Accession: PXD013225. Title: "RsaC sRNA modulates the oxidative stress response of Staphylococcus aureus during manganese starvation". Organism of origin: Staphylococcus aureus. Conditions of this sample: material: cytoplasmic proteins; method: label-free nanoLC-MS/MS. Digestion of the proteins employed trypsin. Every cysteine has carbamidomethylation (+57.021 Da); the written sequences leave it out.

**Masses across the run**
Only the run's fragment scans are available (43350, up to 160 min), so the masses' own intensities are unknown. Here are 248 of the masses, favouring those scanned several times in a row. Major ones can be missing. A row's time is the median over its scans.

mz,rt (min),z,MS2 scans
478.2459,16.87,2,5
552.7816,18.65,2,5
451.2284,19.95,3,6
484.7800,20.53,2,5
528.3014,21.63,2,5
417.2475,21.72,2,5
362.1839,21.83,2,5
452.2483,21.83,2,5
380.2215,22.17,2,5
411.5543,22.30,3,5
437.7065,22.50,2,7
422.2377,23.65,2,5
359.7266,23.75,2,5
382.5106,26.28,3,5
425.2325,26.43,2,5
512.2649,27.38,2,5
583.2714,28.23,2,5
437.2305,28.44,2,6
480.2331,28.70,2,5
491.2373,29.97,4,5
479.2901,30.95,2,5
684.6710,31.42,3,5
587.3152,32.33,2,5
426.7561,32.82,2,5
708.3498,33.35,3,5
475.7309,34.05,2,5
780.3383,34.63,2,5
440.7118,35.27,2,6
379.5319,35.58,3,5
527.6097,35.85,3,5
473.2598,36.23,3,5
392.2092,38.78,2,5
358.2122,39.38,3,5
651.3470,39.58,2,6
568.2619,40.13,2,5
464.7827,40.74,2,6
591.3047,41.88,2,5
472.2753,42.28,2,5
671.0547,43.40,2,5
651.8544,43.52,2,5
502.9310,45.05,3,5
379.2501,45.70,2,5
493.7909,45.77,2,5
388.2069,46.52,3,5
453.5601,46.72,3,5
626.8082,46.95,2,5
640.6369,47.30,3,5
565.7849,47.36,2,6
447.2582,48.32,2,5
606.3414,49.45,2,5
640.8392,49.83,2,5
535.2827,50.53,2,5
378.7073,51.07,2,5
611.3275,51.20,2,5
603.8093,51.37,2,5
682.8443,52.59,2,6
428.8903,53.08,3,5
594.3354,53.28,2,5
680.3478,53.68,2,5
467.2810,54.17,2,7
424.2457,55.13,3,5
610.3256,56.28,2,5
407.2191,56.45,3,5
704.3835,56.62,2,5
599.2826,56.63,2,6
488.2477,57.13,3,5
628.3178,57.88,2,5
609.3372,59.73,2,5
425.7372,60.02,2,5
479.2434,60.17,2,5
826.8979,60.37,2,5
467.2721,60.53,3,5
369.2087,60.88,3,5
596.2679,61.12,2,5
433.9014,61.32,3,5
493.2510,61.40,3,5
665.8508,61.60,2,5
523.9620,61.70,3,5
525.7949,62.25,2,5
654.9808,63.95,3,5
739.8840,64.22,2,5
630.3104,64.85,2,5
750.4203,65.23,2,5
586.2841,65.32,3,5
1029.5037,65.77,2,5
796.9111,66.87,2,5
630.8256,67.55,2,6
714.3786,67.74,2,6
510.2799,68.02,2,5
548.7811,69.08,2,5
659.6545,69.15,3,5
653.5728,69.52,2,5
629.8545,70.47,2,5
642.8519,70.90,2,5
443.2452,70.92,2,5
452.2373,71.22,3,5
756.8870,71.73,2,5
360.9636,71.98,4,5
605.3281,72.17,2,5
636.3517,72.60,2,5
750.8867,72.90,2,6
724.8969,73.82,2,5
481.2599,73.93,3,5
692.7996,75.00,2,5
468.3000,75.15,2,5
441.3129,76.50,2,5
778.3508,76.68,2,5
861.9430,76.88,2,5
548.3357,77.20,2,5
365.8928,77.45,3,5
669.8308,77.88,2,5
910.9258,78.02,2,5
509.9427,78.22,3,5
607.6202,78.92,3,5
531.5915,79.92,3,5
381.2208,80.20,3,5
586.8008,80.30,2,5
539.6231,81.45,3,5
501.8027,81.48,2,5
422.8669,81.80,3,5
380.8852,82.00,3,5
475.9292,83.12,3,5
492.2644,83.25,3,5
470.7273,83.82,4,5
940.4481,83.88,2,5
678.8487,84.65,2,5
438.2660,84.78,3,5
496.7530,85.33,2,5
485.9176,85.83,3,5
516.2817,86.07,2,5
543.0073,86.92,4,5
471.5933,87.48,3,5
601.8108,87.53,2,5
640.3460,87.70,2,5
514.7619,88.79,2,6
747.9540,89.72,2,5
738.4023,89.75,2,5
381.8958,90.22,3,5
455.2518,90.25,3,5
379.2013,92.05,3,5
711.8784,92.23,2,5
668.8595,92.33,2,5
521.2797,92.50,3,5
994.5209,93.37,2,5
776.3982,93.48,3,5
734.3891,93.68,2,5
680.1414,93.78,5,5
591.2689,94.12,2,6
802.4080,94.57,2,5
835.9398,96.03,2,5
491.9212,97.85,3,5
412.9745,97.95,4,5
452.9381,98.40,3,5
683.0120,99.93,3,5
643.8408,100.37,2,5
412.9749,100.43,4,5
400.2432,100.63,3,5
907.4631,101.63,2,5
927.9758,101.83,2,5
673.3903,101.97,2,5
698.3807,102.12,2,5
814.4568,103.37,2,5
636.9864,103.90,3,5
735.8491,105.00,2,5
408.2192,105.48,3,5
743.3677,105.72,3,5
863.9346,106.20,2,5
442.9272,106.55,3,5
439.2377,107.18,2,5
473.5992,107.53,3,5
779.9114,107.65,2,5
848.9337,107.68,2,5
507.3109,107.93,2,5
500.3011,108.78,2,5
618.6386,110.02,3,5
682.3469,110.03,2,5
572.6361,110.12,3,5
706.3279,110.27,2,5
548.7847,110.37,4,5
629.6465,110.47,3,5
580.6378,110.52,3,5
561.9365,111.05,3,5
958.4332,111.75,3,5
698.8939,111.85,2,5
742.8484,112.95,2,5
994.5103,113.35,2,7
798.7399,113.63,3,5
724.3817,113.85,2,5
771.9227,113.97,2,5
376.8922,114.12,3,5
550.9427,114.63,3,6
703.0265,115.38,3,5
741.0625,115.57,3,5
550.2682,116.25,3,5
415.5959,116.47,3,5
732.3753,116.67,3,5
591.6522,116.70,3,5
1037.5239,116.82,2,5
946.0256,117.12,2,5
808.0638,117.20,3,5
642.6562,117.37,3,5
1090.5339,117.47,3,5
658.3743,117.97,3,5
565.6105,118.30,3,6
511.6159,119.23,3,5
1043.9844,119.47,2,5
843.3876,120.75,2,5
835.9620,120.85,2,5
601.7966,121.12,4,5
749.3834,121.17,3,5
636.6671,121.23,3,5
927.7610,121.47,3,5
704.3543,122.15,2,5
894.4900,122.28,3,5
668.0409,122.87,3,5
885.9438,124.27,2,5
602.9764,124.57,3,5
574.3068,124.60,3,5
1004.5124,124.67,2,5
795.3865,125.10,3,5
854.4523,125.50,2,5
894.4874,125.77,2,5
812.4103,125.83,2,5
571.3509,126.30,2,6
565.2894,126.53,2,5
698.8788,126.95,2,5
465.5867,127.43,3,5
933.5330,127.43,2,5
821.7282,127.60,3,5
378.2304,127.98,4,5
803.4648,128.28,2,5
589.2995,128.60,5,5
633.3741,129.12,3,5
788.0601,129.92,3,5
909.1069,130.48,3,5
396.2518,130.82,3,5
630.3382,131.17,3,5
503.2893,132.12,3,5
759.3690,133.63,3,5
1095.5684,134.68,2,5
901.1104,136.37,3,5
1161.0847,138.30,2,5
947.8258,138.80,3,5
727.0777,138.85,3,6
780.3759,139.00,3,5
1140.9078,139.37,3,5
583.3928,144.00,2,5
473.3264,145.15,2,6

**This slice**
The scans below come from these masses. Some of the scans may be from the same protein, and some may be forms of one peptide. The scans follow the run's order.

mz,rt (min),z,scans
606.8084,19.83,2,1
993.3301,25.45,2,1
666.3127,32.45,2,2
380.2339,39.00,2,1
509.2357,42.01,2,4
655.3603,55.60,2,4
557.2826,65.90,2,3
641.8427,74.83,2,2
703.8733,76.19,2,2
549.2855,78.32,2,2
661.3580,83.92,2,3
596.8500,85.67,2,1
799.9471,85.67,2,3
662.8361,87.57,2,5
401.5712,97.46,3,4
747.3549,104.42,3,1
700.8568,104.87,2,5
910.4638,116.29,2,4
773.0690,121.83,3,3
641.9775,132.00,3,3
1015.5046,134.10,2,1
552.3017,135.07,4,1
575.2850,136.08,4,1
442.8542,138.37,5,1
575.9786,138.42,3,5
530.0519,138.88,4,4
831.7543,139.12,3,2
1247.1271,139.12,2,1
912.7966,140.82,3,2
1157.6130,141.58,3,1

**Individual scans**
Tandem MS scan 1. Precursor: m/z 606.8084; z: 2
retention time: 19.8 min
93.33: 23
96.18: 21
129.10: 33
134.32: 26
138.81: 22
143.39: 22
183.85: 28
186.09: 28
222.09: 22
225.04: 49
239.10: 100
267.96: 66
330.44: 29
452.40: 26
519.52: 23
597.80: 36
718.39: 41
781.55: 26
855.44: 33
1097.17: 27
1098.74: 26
Match: GQATHTVQQSR
Certainty: strong
Ion assignments:
186.09 b(2)
597.80 parent-H2O 2+
718.39 y(6)
855.44 y(7)

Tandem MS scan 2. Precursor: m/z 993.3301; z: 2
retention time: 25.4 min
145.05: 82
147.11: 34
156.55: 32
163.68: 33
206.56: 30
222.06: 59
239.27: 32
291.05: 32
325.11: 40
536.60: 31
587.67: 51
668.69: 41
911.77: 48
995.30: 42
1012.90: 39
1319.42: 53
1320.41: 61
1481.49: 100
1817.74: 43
Match: unidentified

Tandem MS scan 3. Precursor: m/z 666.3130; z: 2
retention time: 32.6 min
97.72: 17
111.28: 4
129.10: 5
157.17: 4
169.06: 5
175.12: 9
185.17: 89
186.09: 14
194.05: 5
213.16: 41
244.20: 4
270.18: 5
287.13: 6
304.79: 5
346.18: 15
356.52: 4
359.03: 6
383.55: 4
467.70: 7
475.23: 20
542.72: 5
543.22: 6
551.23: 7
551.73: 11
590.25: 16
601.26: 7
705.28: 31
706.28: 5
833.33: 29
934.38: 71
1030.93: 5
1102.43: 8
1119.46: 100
Match: LVGQTQDDEGNR
Certainty: very strong
Ion assignments:
175.12 y(1)
185.17 a(2)
186.09 internal GQ
213.16 b(2)
270.18 b(3)
287.13 internal GQT
346.18 y(3)
467.70 y(8) 2+
475.23 y(4)
551.23 y(10)-H2O 2+
551.73 y(10)-NH3 2+
590.25 y(5)
601.26 y(11)-NH3 2+
705.28 y(6)
833.33 y(7)
934.38 y(8)
1102.43 y(10)-NH3
1119.46 y(10)

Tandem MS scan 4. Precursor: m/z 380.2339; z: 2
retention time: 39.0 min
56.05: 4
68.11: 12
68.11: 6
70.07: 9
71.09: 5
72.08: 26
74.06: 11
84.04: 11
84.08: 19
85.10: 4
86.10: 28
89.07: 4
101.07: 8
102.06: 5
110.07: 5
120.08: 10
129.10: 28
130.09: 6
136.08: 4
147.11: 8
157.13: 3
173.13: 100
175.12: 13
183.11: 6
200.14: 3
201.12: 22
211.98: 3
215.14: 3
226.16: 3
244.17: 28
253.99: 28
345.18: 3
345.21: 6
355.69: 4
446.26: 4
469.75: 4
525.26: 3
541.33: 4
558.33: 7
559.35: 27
Match: TVLTTPK
Certainty: very strong
Ion assignments:
70.07 Imm-P
72.08 Imm-V
74.06 a(1)
84.08 Imm-K-NH3
86.10 Imm-L/I
129.10 y(1)-H2O
130.09 y(1)-NH3
147.11 y(1)
173.13 a(2)
183.11 b(2)-H2O
201.12 b(2)
215.14 internal LT
226.16 y(2)-H2O
244.17 y(2)
345.21 y(3)
446.26 y(4)
541.33 y(5)-H2O
559.35 y(5)

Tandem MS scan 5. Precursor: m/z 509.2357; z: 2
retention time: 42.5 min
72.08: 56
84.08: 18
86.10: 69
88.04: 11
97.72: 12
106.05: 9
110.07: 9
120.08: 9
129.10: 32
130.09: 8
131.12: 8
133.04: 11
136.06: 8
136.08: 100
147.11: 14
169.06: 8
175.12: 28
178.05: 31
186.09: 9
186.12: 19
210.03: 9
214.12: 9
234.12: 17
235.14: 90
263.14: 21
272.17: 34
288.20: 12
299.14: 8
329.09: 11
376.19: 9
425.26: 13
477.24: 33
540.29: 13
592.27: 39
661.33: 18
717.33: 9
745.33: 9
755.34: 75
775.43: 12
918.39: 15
Match: VYYDTSNR
Certainty: very strong
Ion assignments:
72.08 Imm-V
88.04 Imm-D
136.08 Imm-Y
175.12 y(1)
235.14 a(2)
263.14 b(2)
376.19 y(3)
477.24 y(4)
592.27 y(5)
755.34 y(6)
918.39 y(7)

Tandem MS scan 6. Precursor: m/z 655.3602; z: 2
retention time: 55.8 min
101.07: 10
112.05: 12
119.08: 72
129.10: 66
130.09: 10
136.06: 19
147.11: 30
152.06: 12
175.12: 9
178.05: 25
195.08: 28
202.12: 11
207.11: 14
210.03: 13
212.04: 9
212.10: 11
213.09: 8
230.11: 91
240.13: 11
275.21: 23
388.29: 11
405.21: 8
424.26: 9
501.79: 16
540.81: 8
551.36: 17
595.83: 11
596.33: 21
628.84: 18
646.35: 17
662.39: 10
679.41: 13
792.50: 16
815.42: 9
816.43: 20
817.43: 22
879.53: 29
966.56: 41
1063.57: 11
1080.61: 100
Match: TQNSSIQYLKK
Certainty: very strong
Ion assignments:
101.07 Imm-Q
129.10 y(1)-H2O
130.09 y(1)-NH3
147.11 y(1)
202.12 a(2)
212.10 b(2)-H2O
213.09 b(2)-NH3
230.11 b(2)
275.21 y(2)
388.29 y(3)
405.21 internal IQY
540.81 y(9) 2+
551.36 y(4)
595.83 y(10)-H2O 2+
596.33 y(10)-NH3 2+
662.39 y(5)-NH3
679.41 y(5)
792.50 y(6)
879.53 y(7)
966.56 y(8)
1063.57 y(9)-NH3
1080.61 y(9)

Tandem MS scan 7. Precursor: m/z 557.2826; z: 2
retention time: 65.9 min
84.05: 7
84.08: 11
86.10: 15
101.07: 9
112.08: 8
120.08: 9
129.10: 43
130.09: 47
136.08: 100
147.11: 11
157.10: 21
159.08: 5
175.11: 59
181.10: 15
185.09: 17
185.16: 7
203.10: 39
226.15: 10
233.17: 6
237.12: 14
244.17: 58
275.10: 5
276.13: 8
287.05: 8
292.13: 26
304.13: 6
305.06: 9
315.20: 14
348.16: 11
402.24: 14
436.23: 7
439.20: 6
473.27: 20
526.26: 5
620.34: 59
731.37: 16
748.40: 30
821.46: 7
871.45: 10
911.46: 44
Match: TTYQFASAPK
Certainty: very strong
Ion assignments:
84.05 Imm-Q-NH3
84.08 Imm-K-NH3
101.07 Imm-Q
120.08 Imm-F
129.10 y(1)-H2O
130.09 y(1)-NH3
136.08 Imm-Y
147.11 y(1)
159.08 internal AS
175.11 a(2)
185.09 b(2)-H2O
203.10 b(2)
226.15 y(2)-H2O
244.17 y(2)
276.13 internal QF
292.13 internal YQ
315.20 y(3)
348.16 b(3)-H2O
402.24 y(4)
439.20 internal YQF
473.27 y(5)
620.34 y(6)
731.37 y(7)-NH3
748.40 y(7)
911.46 y(8)

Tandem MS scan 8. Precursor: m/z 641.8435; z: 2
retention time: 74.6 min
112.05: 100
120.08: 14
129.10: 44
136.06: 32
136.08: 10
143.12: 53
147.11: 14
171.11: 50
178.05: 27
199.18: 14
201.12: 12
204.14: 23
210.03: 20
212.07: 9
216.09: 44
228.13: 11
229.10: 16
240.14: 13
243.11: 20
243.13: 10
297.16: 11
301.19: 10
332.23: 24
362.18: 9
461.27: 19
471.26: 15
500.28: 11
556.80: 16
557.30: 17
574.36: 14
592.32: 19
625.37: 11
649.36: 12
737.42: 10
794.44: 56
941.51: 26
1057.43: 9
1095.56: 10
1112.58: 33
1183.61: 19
Match: VAGNFGYIEKGK
Certainty: very strong
Ion assignments:
120.08 Imm-F
129.10 y(1)-H2O
136.08 Imm-Y
143.12 a(2)
147.11 y(1)
171.11 b(2)
204.14 y(2)
228.13 b(3)
243.11 internal AGN
243.13 internal IE
332.23 y(3)
461.27 y(4)
471.26 y(8) 2+
556.80 y(10) 2+
557.30 y(10) 2+ isotope
574.36 y(5)
592.32 y(11) 2+
737.42 y(6)
794.44 y(7)
941.51 y(8)
1095.56 y(10)-NH3
1112.58 y(10)
1183.61 y(11)

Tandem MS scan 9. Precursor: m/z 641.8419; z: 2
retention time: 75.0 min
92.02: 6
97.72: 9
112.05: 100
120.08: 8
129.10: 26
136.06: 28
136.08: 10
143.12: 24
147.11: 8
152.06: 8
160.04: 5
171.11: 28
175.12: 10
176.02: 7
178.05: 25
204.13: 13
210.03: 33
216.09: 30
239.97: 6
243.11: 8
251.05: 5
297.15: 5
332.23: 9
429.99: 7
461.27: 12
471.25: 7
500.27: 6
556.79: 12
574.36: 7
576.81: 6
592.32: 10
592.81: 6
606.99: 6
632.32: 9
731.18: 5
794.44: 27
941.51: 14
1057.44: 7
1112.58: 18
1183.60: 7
Same precursor as scan 8 and at about the same time. Recurring here: that scan's y(5), y(7), y(8), y(8) 2+, y(10), y(10) 2+, y(11) and y(11) 2+.
Match: VAGNFGYIEKGK
Certainty: very strong
Ion assignments:
120.08 Imm-F
129.10 y(1)-H2O
136.08 Imm-Y
143.12 a(2)
147.11 y(1)
171.11 b(2)
204.13 y(2)
243.11 internal AGN
332.23 y(3)
461.27 y(4)
471.25 y(8) 2+
556.79 y(10) 2+
574.36 y(5)
592.32 y(11) 2+
794.44 y(7)
941.51 y(8)
1112.58 y(10)
1183.60 y(11)

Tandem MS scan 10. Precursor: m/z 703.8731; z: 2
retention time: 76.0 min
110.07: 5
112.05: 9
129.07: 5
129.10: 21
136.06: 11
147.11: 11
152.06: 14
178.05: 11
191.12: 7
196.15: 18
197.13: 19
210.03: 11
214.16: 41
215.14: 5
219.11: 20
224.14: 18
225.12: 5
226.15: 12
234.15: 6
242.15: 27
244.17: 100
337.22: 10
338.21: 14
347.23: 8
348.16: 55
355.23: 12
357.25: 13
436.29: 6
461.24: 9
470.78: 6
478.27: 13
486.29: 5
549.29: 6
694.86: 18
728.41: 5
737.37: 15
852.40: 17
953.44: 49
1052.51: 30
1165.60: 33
Match: QIIVTDSTSDLSK
Certainty: very strong
Ion assignments:
129.10 y(1)-H2O
147.11 y(1)
214.16 a(2)
224.14 b(2)-H2O
225.12 b(2)-NH3
234.15 y(2)
242.15 b(2)
337.22 b(3)-H2O
338.21 b(3)-NH3
347.23 y(3)
355.23 b(3)
436.29 b(4)-H2O
549.29 y(5)
694.86 parent-H2O 2+
737.37 y(7)
852.40 y(8)
953.44 y(9)
1052.51 y(10)
1165.60 y(11)

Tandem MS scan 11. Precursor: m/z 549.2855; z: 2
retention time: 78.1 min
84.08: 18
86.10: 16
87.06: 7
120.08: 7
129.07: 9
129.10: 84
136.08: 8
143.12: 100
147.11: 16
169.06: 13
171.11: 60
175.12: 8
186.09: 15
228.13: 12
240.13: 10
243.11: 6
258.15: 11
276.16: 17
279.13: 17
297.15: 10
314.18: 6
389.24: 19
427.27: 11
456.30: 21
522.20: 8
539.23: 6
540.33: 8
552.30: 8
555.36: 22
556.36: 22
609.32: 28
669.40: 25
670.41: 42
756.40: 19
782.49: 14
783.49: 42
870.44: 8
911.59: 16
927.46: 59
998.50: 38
Compared with scan 9, this peptide measures about 185.11 Da lighter. The peaks in common include that scan's b(2) and y(1). Moved by the same mass: scan 9's y(4) to 276.16 (y(2) here), y(5) to 389.24 (y(3) here), y(7) to 609.32 (y(5) here), y(8) to 756.40 (y(6) here), y(10) to 927.46 (y(8) here).
Match: VAGNFGYIEK
Certainty: very strong
Ion assignments:
84.08 Imm-K-NH3
86.10 Imm-L/I
87.06 Imm-N
120.08 Imm-F
129.07 internal AG
129.10 y(1)-H2O
136.08 Imm-Y
143.12 a(2)
147.11 y(1)
171.11 b(2)
228.13 b(3)
243.11 internal AGN
258.15 y(2)-H2O
276.16 y(2)
389.24 y(3)
552.30 y(4)
609.32 y(5)
756.40 y(6)
870.44 y(7)
927.46 y(8)
998.50 y(9)
Further peaks fit a co-eluting peptide: GQKINPIGLR [z=2] - y(1) 175.12, b(2) 186.09, b(3) 314.18, b(4) 427.27, y(5) 555.36, y(6) 669.40, y(7) 782.49

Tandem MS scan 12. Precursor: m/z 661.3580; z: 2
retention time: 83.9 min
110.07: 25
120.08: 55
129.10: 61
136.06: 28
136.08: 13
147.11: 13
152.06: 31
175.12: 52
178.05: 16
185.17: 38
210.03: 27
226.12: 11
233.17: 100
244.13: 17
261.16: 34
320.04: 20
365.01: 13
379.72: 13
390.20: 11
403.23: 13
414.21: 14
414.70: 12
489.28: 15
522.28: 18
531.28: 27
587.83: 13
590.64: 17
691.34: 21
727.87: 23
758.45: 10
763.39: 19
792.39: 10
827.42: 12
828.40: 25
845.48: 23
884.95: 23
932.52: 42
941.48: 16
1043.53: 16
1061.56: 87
Match: FIESSNIKLDR
Certainty: moderate
Also possible: FIESSNIKIDR - very weak
Ion assignments, taking the likeliest candidate:
120.08 Imm-F
175.12 y(1)
233.17 a(2)
261.16 b(2)
390.20 b(3)
403.23 y(3)
522.28 y(9)-H2O 2+
531.28 y(9) 2+
587.83 y(10) 2+
758.45 y(6)
845.48 y(7)
932.52 y(8)
1061.56 y(9)

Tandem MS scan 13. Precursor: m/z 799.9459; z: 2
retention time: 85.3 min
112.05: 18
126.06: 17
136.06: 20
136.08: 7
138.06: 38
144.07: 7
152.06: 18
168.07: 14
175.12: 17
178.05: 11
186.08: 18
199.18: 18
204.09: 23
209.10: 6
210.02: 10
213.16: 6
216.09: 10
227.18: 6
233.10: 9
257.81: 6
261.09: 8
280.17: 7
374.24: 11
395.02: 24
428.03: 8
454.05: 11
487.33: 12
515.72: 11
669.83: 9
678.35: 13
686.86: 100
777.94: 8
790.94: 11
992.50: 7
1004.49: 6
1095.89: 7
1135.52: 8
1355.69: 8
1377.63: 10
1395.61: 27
Match: unassigned

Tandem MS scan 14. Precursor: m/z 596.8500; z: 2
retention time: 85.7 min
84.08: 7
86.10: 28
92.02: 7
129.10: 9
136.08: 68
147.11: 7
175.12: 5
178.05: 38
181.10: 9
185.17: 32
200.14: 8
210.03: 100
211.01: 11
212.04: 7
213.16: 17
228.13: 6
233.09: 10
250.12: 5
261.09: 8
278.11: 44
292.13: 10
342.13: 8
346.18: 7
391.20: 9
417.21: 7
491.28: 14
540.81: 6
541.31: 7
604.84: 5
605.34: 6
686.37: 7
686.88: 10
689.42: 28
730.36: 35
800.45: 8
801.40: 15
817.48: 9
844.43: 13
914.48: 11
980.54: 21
Match: LVYQGGITTIK
Certainty: strong
Ion assignments:
84.08 Imm-K-NH3
86.10 Imm-L/I
129.10 y(1)-H2O
136.08 Imm-Y
147.11 y(1)
185.17 a(2)
213.16 b(2)
228.13 internal GGI
391.20 internal VYQ
689.42 y(7)
800.45 y(8)-NH3
817.48 y(8)
980.54 y(9)

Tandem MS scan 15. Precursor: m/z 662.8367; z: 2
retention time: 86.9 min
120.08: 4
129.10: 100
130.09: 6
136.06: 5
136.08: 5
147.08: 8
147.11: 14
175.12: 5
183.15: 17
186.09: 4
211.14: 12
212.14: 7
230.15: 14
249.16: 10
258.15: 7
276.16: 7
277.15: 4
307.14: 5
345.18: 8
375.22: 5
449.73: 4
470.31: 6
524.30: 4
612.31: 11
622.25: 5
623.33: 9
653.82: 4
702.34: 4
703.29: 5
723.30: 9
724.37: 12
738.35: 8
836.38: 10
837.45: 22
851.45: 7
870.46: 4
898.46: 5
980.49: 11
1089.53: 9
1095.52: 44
Match: TKDEIDTFVEK
Certainty: very strong
Ion assignments:
120.08 Imm-F
129.10 y(1)-H2O
130.09 y(1)-NH3
147.11 y(1)
212.14 b(2)-H2O
230.15 b(2)
258.15 y(2)-H2O
276.16 y(2)
345.18 b(3)
375.22 y(3)
612.31 y(10) 2+
653.82 parent-H2O 2+
702.34 b(6)
851.45 y(7)
980.49 y(8)
1095.52 y(9)

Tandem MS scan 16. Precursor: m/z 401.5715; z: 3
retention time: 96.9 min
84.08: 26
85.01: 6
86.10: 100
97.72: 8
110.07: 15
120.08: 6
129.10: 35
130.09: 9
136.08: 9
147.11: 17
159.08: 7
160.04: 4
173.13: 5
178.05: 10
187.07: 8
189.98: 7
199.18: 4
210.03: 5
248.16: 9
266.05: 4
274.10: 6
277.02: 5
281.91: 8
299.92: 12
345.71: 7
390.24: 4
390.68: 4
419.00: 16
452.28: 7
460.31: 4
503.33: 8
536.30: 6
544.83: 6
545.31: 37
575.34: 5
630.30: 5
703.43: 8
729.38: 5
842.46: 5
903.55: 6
Match: IGESIKDVLTK
Certainty: very strong
Ion assignments:
84.08 Imm-K-NH3
86.10 Imm-L/I
129.10 y(1)-H2O
130.09 y(1)-NH3
147.11 y(1)
159.08 internal GE-CO
187.07 internal GE
248.16 y(2)
274.10 internal GES
452.28 y(8) 2+
460.31 y(4)
536.30 y(10)-H2O 2+
545.31 y(10) 2+
575.34 y(5)
703.43 y(6)
842.46 b(8)
903.55 y(8)

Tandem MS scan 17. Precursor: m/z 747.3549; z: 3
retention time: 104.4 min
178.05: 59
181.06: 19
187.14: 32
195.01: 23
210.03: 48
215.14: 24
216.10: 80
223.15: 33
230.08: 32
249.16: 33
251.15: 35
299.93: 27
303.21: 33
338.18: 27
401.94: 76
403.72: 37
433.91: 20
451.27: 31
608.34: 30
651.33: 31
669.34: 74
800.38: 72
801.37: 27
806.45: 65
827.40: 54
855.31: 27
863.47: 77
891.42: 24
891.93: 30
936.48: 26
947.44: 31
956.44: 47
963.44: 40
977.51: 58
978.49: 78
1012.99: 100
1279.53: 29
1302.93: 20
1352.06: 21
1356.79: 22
Match: VTHISMMYNDANGPTYQAVK
Certainty: strong
Ion assignments:
338.18 b(3)
403.72 y(7) 2+
451.27 b(4)
608.34 y(5)
651.33 b(6)-H2O
669.34 b(6)
800.38 b(7)
806.45 y(7)
863.47 y(8)
963.44 b(8)
977.51 y(9)

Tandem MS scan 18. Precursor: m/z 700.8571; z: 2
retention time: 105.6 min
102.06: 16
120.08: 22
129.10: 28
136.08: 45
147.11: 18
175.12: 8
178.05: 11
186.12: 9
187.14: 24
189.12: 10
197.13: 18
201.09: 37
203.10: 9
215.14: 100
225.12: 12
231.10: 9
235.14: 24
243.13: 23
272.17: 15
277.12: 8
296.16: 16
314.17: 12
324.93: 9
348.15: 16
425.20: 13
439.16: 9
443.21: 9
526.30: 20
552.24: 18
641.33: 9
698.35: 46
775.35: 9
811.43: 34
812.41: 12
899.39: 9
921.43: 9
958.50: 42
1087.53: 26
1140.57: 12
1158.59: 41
Match: EIAEFIGDHEIK
Certainty: very strong
Ion assignments:
102.06 a(1)
120.08 Imm-F
129.10 y(1)-H2O
147.11 y(1)
201.09 internal AE
215.14 a(2)
225.12 b(2)-H2O
243.13 b(2)
277.12 internal EF
296.16 b(3)-H2O
314.17 b(3)
348.15 internal AEF
425.20 b(4)-H2O
439.16 internal GDHE
443.21 b(4)
526.30 y(4)
641.33 y(5)
698.35 y(6)
811.43 y(7)
958.50 y(8)
1087.53 y(9)
1140.57 y(10)-H2O
1158.59 y(10)

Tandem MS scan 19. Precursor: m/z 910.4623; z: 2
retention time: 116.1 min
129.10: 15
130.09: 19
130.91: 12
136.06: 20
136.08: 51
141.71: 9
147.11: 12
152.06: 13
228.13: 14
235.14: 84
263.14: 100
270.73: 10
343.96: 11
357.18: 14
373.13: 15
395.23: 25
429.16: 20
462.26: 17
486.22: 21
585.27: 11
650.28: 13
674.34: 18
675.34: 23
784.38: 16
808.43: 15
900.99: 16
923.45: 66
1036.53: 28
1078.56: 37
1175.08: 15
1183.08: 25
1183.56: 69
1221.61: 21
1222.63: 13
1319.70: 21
Match: LNEEIDAINGNEITFK
Certainty: very strong
Ion assignments:
129.10 y(1)-H2O
130.09 y(1)-NH3
147.11 y(1)
228.13 b(2)
357.18 b(3)
395.23 y(3)
486.22 b(4)
808.43 y(7)
1183.56 b(11)
1221.61 y(11)

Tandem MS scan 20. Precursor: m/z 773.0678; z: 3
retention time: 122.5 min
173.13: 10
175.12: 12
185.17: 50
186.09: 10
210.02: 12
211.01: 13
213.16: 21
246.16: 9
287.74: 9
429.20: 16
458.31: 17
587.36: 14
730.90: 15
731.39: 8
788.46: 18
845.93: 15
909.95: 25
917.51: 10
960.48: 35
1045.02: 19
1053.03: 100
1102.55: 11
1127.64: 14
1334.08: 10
Against scan 3, this peptide measures about 985.57 Da heavier. Shared peaks include scan 3's b(2) and y(1). Moved by the same mass, divided by the ion's charge: that scan's y(8) 2+ to 960.48 (y(17) 2+ here).
Match: LVGQTQDDEGNRGFVLTLQAR
Certainty: strong
Ion assignments:
175.12 y(1)
185.17 a(2)
186.09 internal GQ
213.16 b(2)
246.16 y(2)
730.90 y(13) 2+
845.93 y(15) 2+
909.95 y(16) 2+
960.48 y(17) 2+
1053.03 y(19) 2+
1102.55 y(20) 2+

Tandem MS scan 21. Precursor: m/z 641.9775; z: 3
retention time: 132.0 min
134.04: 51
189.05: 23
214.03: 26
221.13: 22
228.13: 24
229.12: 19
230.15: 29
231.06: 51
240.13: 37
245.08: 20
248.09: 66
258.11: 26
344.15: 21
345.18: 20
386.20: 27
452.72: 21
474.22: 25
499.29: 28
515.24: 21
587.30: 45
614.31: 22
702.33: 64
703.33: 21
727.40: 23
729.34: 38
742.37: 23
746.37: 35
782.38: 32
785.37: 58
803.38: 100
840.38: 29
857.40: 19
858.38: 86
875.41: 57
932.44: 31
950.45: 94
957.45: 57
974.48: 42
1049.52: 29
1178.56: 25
Against scan 15, the neutral mass is about 599.25 Da heavier. Recurring here: scan 15's b(2), b(3) and b(6). Shifted by that mass: scan 15's y(1) to 746.37 (y(7) here), y(2) to 875.41 (y(8) here), y(3) to 974.48 (y(9) here).
Match: TKDEIDTFVEKAGELND
Certainty: very strong
Ion assignments:
134.04 y(1)
228.13 internal LN
229.12 internal ID
230.15 b(2)
231.06 y(2)-NH3
245.08 internal DE
248.09 y(2)
258.11 internal AGE
344.15 y(3)-NH3
345.18 b(3)
386.20 internal EKAG
474.22 b(4)
587.30 b(5)
702.33 b(6)
729.34 y(7)-NH3
746.37 y(7)
782.38 b(14) 2+
785.37 b(7)-H2O
803.38 b(7)
857.40 y(8)-H2O
858.38 y(8)-NH3
875.41 y(8)
932.44 b(8)-H2O
950.45 b(8)
957.45 y(9)-NH3
974.48 y(9)
1049.52 b(9)
1178.56 b(10)

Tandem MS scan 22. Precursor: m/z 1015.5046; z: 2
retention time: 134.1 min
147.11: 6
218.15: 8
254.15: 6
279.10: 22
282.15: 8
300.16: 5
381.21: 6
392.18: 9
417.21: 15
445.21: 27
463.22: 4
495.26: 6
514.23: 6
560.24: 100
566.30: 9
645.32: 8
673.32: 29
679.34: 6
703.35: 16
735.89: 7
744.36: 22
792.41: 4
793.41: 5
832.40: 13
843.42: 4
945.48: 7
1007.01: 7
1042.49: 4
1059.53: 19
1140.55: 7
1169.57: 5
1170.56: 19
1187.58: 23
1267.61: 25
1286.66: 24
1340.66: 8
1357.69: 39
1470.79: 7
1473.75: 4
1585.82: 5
Match: (pyro)-QGIYDIAVQNIEHANYAK
Certainty: very strong
Ion assignments:
147.11 y(1)
218.15 y(2)
254.15 a(3)
279.10 internal YD
282.15 b(3)
300.16 internal DIA
381.21 y(3)
392.18 internal IYD
417.21 a(4)
445.21 b(4)
463.22 internal YDIA
495.26 y(4)
560.24 b(5)
566.30 y(5)
645.32 a(6)
673.32 b(6)
679.34 y(12) 2+
703.35 y(6)
735.89 y(13) 2+
744.36 b(7)
793.41 y(14) 2+
832.40 y(7)
945.48 y(8)
1059.53 y(9)
1169.57 y(10)-H2O
1170.56 y(10)-NH3
1187.58 y(10)
1286.66 y(11)
1340.66 y(12)-NH3
1357.69 y(12)

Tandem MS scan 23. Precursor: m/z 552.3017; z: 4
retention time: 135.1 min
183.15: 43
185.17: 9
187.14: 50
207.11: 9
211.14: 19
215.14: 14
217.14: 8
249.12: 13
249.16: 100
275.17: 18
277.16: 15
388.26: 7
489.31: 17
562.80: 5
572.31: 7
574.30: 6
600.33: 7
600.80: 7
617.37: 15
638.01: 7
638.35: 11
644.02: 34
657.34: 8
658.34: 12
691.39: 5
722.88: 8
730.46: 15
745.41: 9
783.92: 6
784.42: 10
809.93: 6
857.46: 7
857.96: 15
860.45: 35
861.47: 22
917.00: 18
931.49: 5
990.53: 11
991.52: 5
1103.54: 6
Match: YIPLTEKDKQEMLQTIGAK
Certainty: very strong
Ion assignments:
183.15 internal IP-CO
187.14 internal LT-CO
211.14 internal IP
215.14 internal LT
249.16 a(2)
275.17 y(3)
277.16 b(2)
388.26 y(4)
489.31 y(5)
600.33 y(6)-NH3
617.37 y(6)
644.02 y(17) 3+
730.46 y(7)
745.41 y(13) 2+
809.93 y(14) 2+
860.45 y(15) 2+
917.00 y(16) 2+
990.53 y(9)

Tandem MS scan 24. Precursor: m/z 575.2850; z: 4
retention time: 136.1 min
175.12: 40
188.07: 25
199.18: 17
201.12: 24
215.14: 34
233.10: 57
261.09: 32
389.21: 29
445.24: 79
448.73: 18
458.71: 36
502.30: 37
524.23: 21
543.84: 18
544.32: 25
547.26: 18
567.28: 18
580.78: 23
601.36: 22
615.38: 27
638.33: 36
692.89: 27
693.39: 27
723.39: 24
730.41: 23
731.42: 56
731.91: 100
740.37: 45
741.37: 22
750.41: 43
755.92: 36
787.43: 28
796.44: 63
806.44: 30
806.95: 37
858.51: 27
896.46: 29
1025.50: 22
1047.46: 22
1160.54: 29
Match: SGKVEHYDMIIEGVGTHPNSK
Certainty: strong
Ion assignments:
445.24 y(4)
448.73 y(9) 2+
458.71 b(8) 2+
524.23 b(9) 2+
580.78 b(10) 2+
638.33 b(6)
740.37 y(7)
896.46 y(9)
1025.50 y(10)
1047.46 b(9)
1160.54 b(10)

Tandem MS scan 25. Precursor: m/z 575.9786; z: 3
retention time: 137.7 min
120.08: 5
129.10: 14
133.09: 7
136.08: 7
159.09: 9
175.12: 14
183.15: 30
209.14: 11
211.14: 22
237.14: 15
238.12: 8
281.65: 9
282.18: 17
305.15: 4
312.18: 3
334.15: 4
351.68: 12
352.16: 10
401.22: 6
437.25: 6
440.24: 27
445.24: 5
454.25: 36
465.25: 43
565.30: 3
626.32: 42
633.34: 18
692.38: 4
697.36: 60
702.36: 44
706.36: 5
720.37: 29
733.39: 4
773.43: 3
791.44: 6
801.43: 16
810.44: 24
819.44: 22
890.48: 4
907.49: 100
Match: HVDLPASVPLAWGAHR
Certainty: very strong
Ion assignments:
159.09 Imm-W
175.12 y(1)
183.15 internal LP-CO
209.14 a(2)
211.14 internal LP
237.14 b(2)
281.65 b(5) 2+
282.18 internal LPA
305.15 y(5)-NH3 2+
312.18 y(2)
334.15 b(3)-H2O
351.68 b(7)-H2O 2+
401.22 b(8)-H2O 2+
437.25 a(4)
440.24 y(4)
454.25 y(8) 2+
465.25 b(4)
626.32 y(5)
633.34 b(6)
692.38 a(7)
697.36 y(6)
702.36 b(7)-H2O
720.37 b(7)
801.43 b(8)-H2O
810.44 y(7)
819.44 b(8)
907.49 y(8)

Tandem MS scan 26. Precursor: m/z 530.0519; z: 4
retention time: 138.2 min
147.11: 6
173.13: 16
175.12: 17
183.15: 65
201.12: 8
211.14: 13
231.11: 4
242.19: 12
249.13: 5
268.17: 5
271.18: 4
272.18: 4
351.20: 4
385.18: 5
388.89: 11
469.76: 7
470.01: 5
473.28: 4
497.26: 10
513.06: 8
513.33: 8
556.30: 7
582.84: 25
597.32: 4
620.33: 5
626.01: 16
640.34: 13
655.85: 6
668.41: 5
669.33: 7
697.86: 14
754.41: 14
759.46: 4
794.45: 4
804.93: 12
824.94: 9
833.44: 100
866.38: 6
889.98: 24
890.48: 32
Match: IKPIGTLDDGRLELVHNAR
Certainty: very strong
Ion assignments:
175.12 y(1)
183.15 internal PI-CO
211.14 internal PI
242.19 b(2)
249.13 y(4) 2+
268.17 internal PIG
388.89 y(10) 3+
469.76 y(17) 4+
470.01 y(17) 4+ isotope
497.26 y(4)
582.84 y(10) 2+
626.01 y(17) 3+
640.34 y(11) 2+
697.86 y(12) 2+
754.41 y(13) 2+
804.93 y(14) 2+
824.94 y(15)-NH3 2+
833.44 y(15) 2+
889.98 y(16) 2+
890.48 y(16) 2+ isotope

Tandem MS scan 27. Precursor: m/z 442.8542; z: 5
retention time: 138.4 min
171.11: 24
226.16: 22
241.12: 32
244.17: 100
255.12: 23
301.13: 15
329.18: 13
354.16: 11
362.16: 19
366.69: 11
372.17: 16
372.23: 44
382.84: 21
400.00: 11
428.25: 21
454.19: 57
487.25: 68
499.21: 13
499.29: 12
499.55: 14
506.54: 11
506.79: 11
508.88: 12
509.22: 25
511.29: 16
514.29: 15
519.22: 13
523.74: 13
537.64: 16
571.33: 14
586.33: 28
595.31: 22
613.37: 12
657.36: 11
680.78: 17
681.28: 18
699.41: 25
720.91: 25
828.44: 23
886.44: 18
Match: no confident match

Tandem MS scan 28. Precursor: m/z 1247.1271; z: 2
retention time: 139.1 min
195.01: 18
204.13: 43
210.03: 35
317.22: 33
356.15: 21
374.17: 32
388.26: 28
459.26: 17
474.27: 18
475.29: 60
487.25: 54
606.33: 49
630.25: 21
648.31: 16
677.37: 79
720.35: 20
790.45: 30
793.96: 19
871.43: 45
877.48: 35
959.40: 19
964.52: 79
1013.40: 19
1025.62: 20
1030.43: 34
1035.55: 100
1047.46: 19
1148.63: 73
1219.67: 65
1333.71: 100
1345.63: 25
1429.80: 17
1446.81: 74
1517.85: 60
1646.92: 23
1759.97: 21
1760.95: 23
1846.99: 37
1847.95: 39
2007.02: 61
Match: ATSNICSNQALNALASSIAMSALGK
Certainty: very strong
Ion assignments:
204.13 y(2)
317.22 y(3)
356.15 b(4)-H2O
374.17 b(4)
388.26 y(4)
459.26 a(5)
475.29 y(5)
487.25 b(5)
606.33 y(6)
630.25 b(6)-NH3
677.37 y(7)
790.45 y(8)
877.48 y(9)
959.40 b(9)-NH3
964.52 y(10)
1030.43 b(10)-NH3
1035.55 y(11)
1047.46 b(10)
1148.63 y(12)
1219.67 y(13)
1333.71 y(14)
1345.63 b(13)
1446.81 y(15)
1517.85 y(16)
1759.97 y(18)
1846.99 y(19)
2007.02 y(20)

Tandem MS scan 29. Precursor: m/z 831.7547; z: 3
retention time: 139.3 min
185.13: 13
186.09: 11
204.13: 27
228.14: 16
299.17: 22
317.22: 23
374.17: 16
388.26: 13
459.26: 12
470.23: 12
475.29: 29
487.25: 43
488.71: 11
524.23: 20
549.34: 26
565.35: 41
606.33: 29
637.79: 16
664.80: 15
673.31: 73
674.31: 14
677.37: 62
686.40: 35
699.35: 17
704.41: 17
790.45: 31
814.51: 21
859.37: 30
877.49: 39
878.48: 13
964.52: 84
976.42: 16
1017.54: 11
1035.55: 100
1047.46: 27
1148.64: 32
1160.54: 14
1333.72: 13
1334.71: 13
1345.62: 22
Same neutral mass as scan 28, at another charge and at about the same time. Recurring here: scan 28's y(6), y(7), y(8), y(9), y(10), y(11), y(12) and y(14).
Match: ATSNICSNQALNALASSIAMSALGK
Certainty: very strong
Ion assignments:
185.13 internal AL
186.09 internal NA
204.13 y(2)
228.14 internal NI
299.17 internal ALN
317.22 y(3)
374.17 b(4)
388.26 y(4)
459.26 a(5)
470.23 b(5)-NH3
475.29 y(5)
487.25 b(5)
606.33 y(6)
677.37 y(7)
790.45 y(8)
877.49 y(9)
964.52 y(10)
976.42 b(9)
1017.54 y(11)-H2O
1035.55 y(11)
1047.46 b(10)
1148.64 y(12)
1160.54 b(11)
1333.72 y(14)
1345.62 b(13)

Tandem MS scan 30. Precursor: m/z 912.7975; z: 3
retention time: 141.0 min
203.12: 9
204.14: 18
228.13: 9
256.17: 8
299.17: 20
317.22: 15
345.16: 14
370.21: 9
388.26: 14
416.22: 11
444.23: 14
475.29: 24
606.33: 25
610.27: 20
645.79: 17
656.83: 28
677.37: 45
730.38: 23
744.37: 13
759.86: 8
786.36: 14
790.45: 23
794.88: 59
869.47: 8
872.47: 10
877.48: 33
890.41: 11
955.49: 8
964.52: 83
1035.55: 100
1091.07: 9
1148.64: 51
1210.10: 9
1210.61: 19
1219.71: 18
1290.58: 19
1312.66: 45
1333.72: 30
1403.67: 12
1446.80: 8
Compared with scan 29, this peptide measures about 243.13 Da heavier. Recurring here: scan 29's y(6), y(7), y(8), y(9), y(10), y(11), y(12) and y(14). Shifted by that mass: scan 29's b(5) to 730.38 (b(7) here), b(10) to 1290.58 (b(12) here), b(11) to 1403.67 (b(13) here).
Match: DKATSNICSNQALNALASSIAMSALGK
Certainty: very strong
Ion assignments:
204.14 y(2)
228.13 internal NI
256.17 internal ALA
299.17 internal ALN
317.22 y(3)
370.21 internal ALNA
388.26 y(4)
416.22 b(4)
475.29 y(5)
606.33 y(6)
610.27 b(11) 2+
645.79 b(12) 2+
677.37 y(7)
730.38 b(7)
786.36 b(15)-NH3 2+
790.45 y(8)
794.88 b(15) 2+
877.48 y(9)
890.41 b(8)
964.52 y(10)
1035.55 y(11)
1148.64 y(12)
1290.58 b(12)
1333.72 y(14)
1403.67 b(13)
1446.80 y(15)

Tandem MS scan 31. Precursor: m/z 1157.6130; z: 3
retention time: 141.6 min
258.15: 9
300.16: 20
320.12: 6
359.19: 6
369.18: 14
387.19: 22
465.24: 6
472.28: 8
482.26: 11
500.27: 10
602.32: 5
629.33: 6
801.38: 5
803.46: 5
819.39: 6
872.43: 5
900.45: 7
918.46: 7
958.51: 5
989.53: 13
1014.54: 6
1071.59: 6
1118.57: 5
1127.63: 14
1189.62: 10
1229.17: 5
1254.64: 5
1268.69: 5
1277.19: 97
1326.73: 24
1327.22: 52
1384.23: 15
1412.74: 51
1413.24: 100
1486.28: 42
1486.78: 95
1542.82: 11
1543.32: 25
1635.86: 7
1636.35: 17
Match: SIGELFGDVPSDILLNRDLNIAEGEAETTLLR
Certainty: strong
Ion assignments:
258.15 b(3)
300.16 internal IGE
320.12 internal FGD
359.19 a(4)
369.18 b(4)-H2O
387.19 b(4)
472.28 a(5)
482.26 b(5)-H2O
500.27 b(5)
629.33 b(6)-H2O
801.38 b(8)-H2O
803.46 y(7)
819.39 b(8)
900.45 b(9)-H2O
918.46 b(9)
989.53 y(9)
1014.54 y(18) 2+
1118.57 y(10)
1127.63 y(20) 2+
1189.62 y(11)
1268.69 y(23)-NH3 2+
1277.19 y(23) 2+
1326.73 y(24) 2+
1384.23 y(25) 2+
1412.74 y(26) 2+
1413.24 y(26) 2+ isotope
1486.28 y(27) 2+
1486.78 y(27) 2+ isotope
1542.82 y(28) 2+
1543.32 y(28) 2+ isotope
1635.86 y(30) 2+

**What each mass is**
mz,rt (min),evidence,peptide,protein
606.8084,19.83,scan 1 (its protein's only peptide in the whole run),GQATHTVQQSR,essD (rests on one peptide)
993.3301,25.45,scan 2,unassigned,-
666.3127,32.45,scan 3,LVGQTQDDEGNR,gcvPA
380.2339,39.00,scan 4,TVLTTPK,CDP-glycerol glycerophosphotransferase family protein (A0A641A5G8)
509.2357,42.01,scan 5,VYYDTSNR,cdr
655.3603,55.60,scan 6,TQNSSIQYLKK,SAV1425
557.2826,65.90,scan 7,TTYQFASAPK,Exported protein (A0A0D1GQ07)
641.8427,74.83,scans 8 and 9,VAGNFGYIEKGK,Exported protein (A0A0D1GQ07)
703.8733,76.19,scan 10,QIIVTDSTSDLSK,SAV1425
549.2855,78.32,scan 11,VAGNFGYIEK,Exported protein (A0A0D1GQ07)
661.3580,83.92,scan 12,FIESSNIKLDR (I or L uncertain),cdr
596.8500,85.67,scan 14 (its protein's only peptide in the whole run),LVYQGGITTIK,Peptidase (W8TSP5) (rests on one peptide)
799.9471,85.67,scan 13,unassigned,-
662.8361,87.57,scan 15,TKDEIDTFVEK,gcvPA
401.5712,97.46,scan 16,IGESIKDVLTK,Exported protein (A0A0D1GQ07)
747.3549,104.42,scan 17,VTHISMMYNDANGPTYQAVK,Exported protein (A0A0D1GQ07)
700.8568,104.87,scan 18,EIAEFIGDHEIK,SAV1425
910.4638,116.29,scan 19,LNEEIDAINGNEITFK,cdr
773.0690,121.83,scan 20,LVGQTQDDEGNRGFVLTLQAR,gcvPA
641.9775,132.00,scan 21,TKDEIDTFVEKAGELND,gcvPA
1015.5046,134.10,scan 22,(pyro)-QGIYDIAVQNIEHANYAK,gcvPA
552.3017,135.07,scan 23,YIPLTEKDKQEMLQTIGAK,gcvPA
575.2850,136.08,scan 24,SGKVEHYDMIIEGVGTHPNSK,cdr
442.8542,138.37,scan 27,unassigned,-
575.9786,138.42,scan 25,HVDLPASVPLAWGAHR,cdr
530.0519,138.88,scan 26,IKPIGTLDDGRLELVHNAR,SAV1425
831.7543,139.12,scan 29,ATSNICSNQALNALASSIAMSALGK,gcvPA
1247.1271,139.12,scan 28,ATSNICSNQALNALASSIAMSALGK,gcvPA
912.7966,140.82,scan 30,DKATSNICSNQALNALASSIAMSALGK,gcvPA
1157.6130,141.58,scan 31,SIGELFGDVPSDILLNRDLNIAEGEAETTLLR,gcvPA

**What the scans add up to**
- Scans 3, 15, 20, 21, 22, 23, 28, 29, 30 and 31: 9 peptides of Probable glycine dehydrogenase (decarboxylating) subunit 1 (gcvPA, P64217). These scans cover residues 5-55, 296-316, 323-367 and 432-448 of its 448 residues.
- Scans 5, 12, 19, 24 and 25: 5 peptides of Coenzyme A disulfide reductase (cdr, Q99VC0). These scans cover residues 208-255, 285-300 and 372-379 of its 438 residues.
- Scans 6, 10, 18 and 26: 4 peptides of DegV domain-containing protein SAV1425 (SAV1425, P67370). These scans cover residues 4-16 and 184-225 of its 279 residues.
- Scans 7, 8, 9, 11, 16 and 17: 5 peptides of Exported protein (CV021_12380, A0A0D1GQ07). These scans cover residues 51-61, 100-119 and 134-155 of its 168 residues.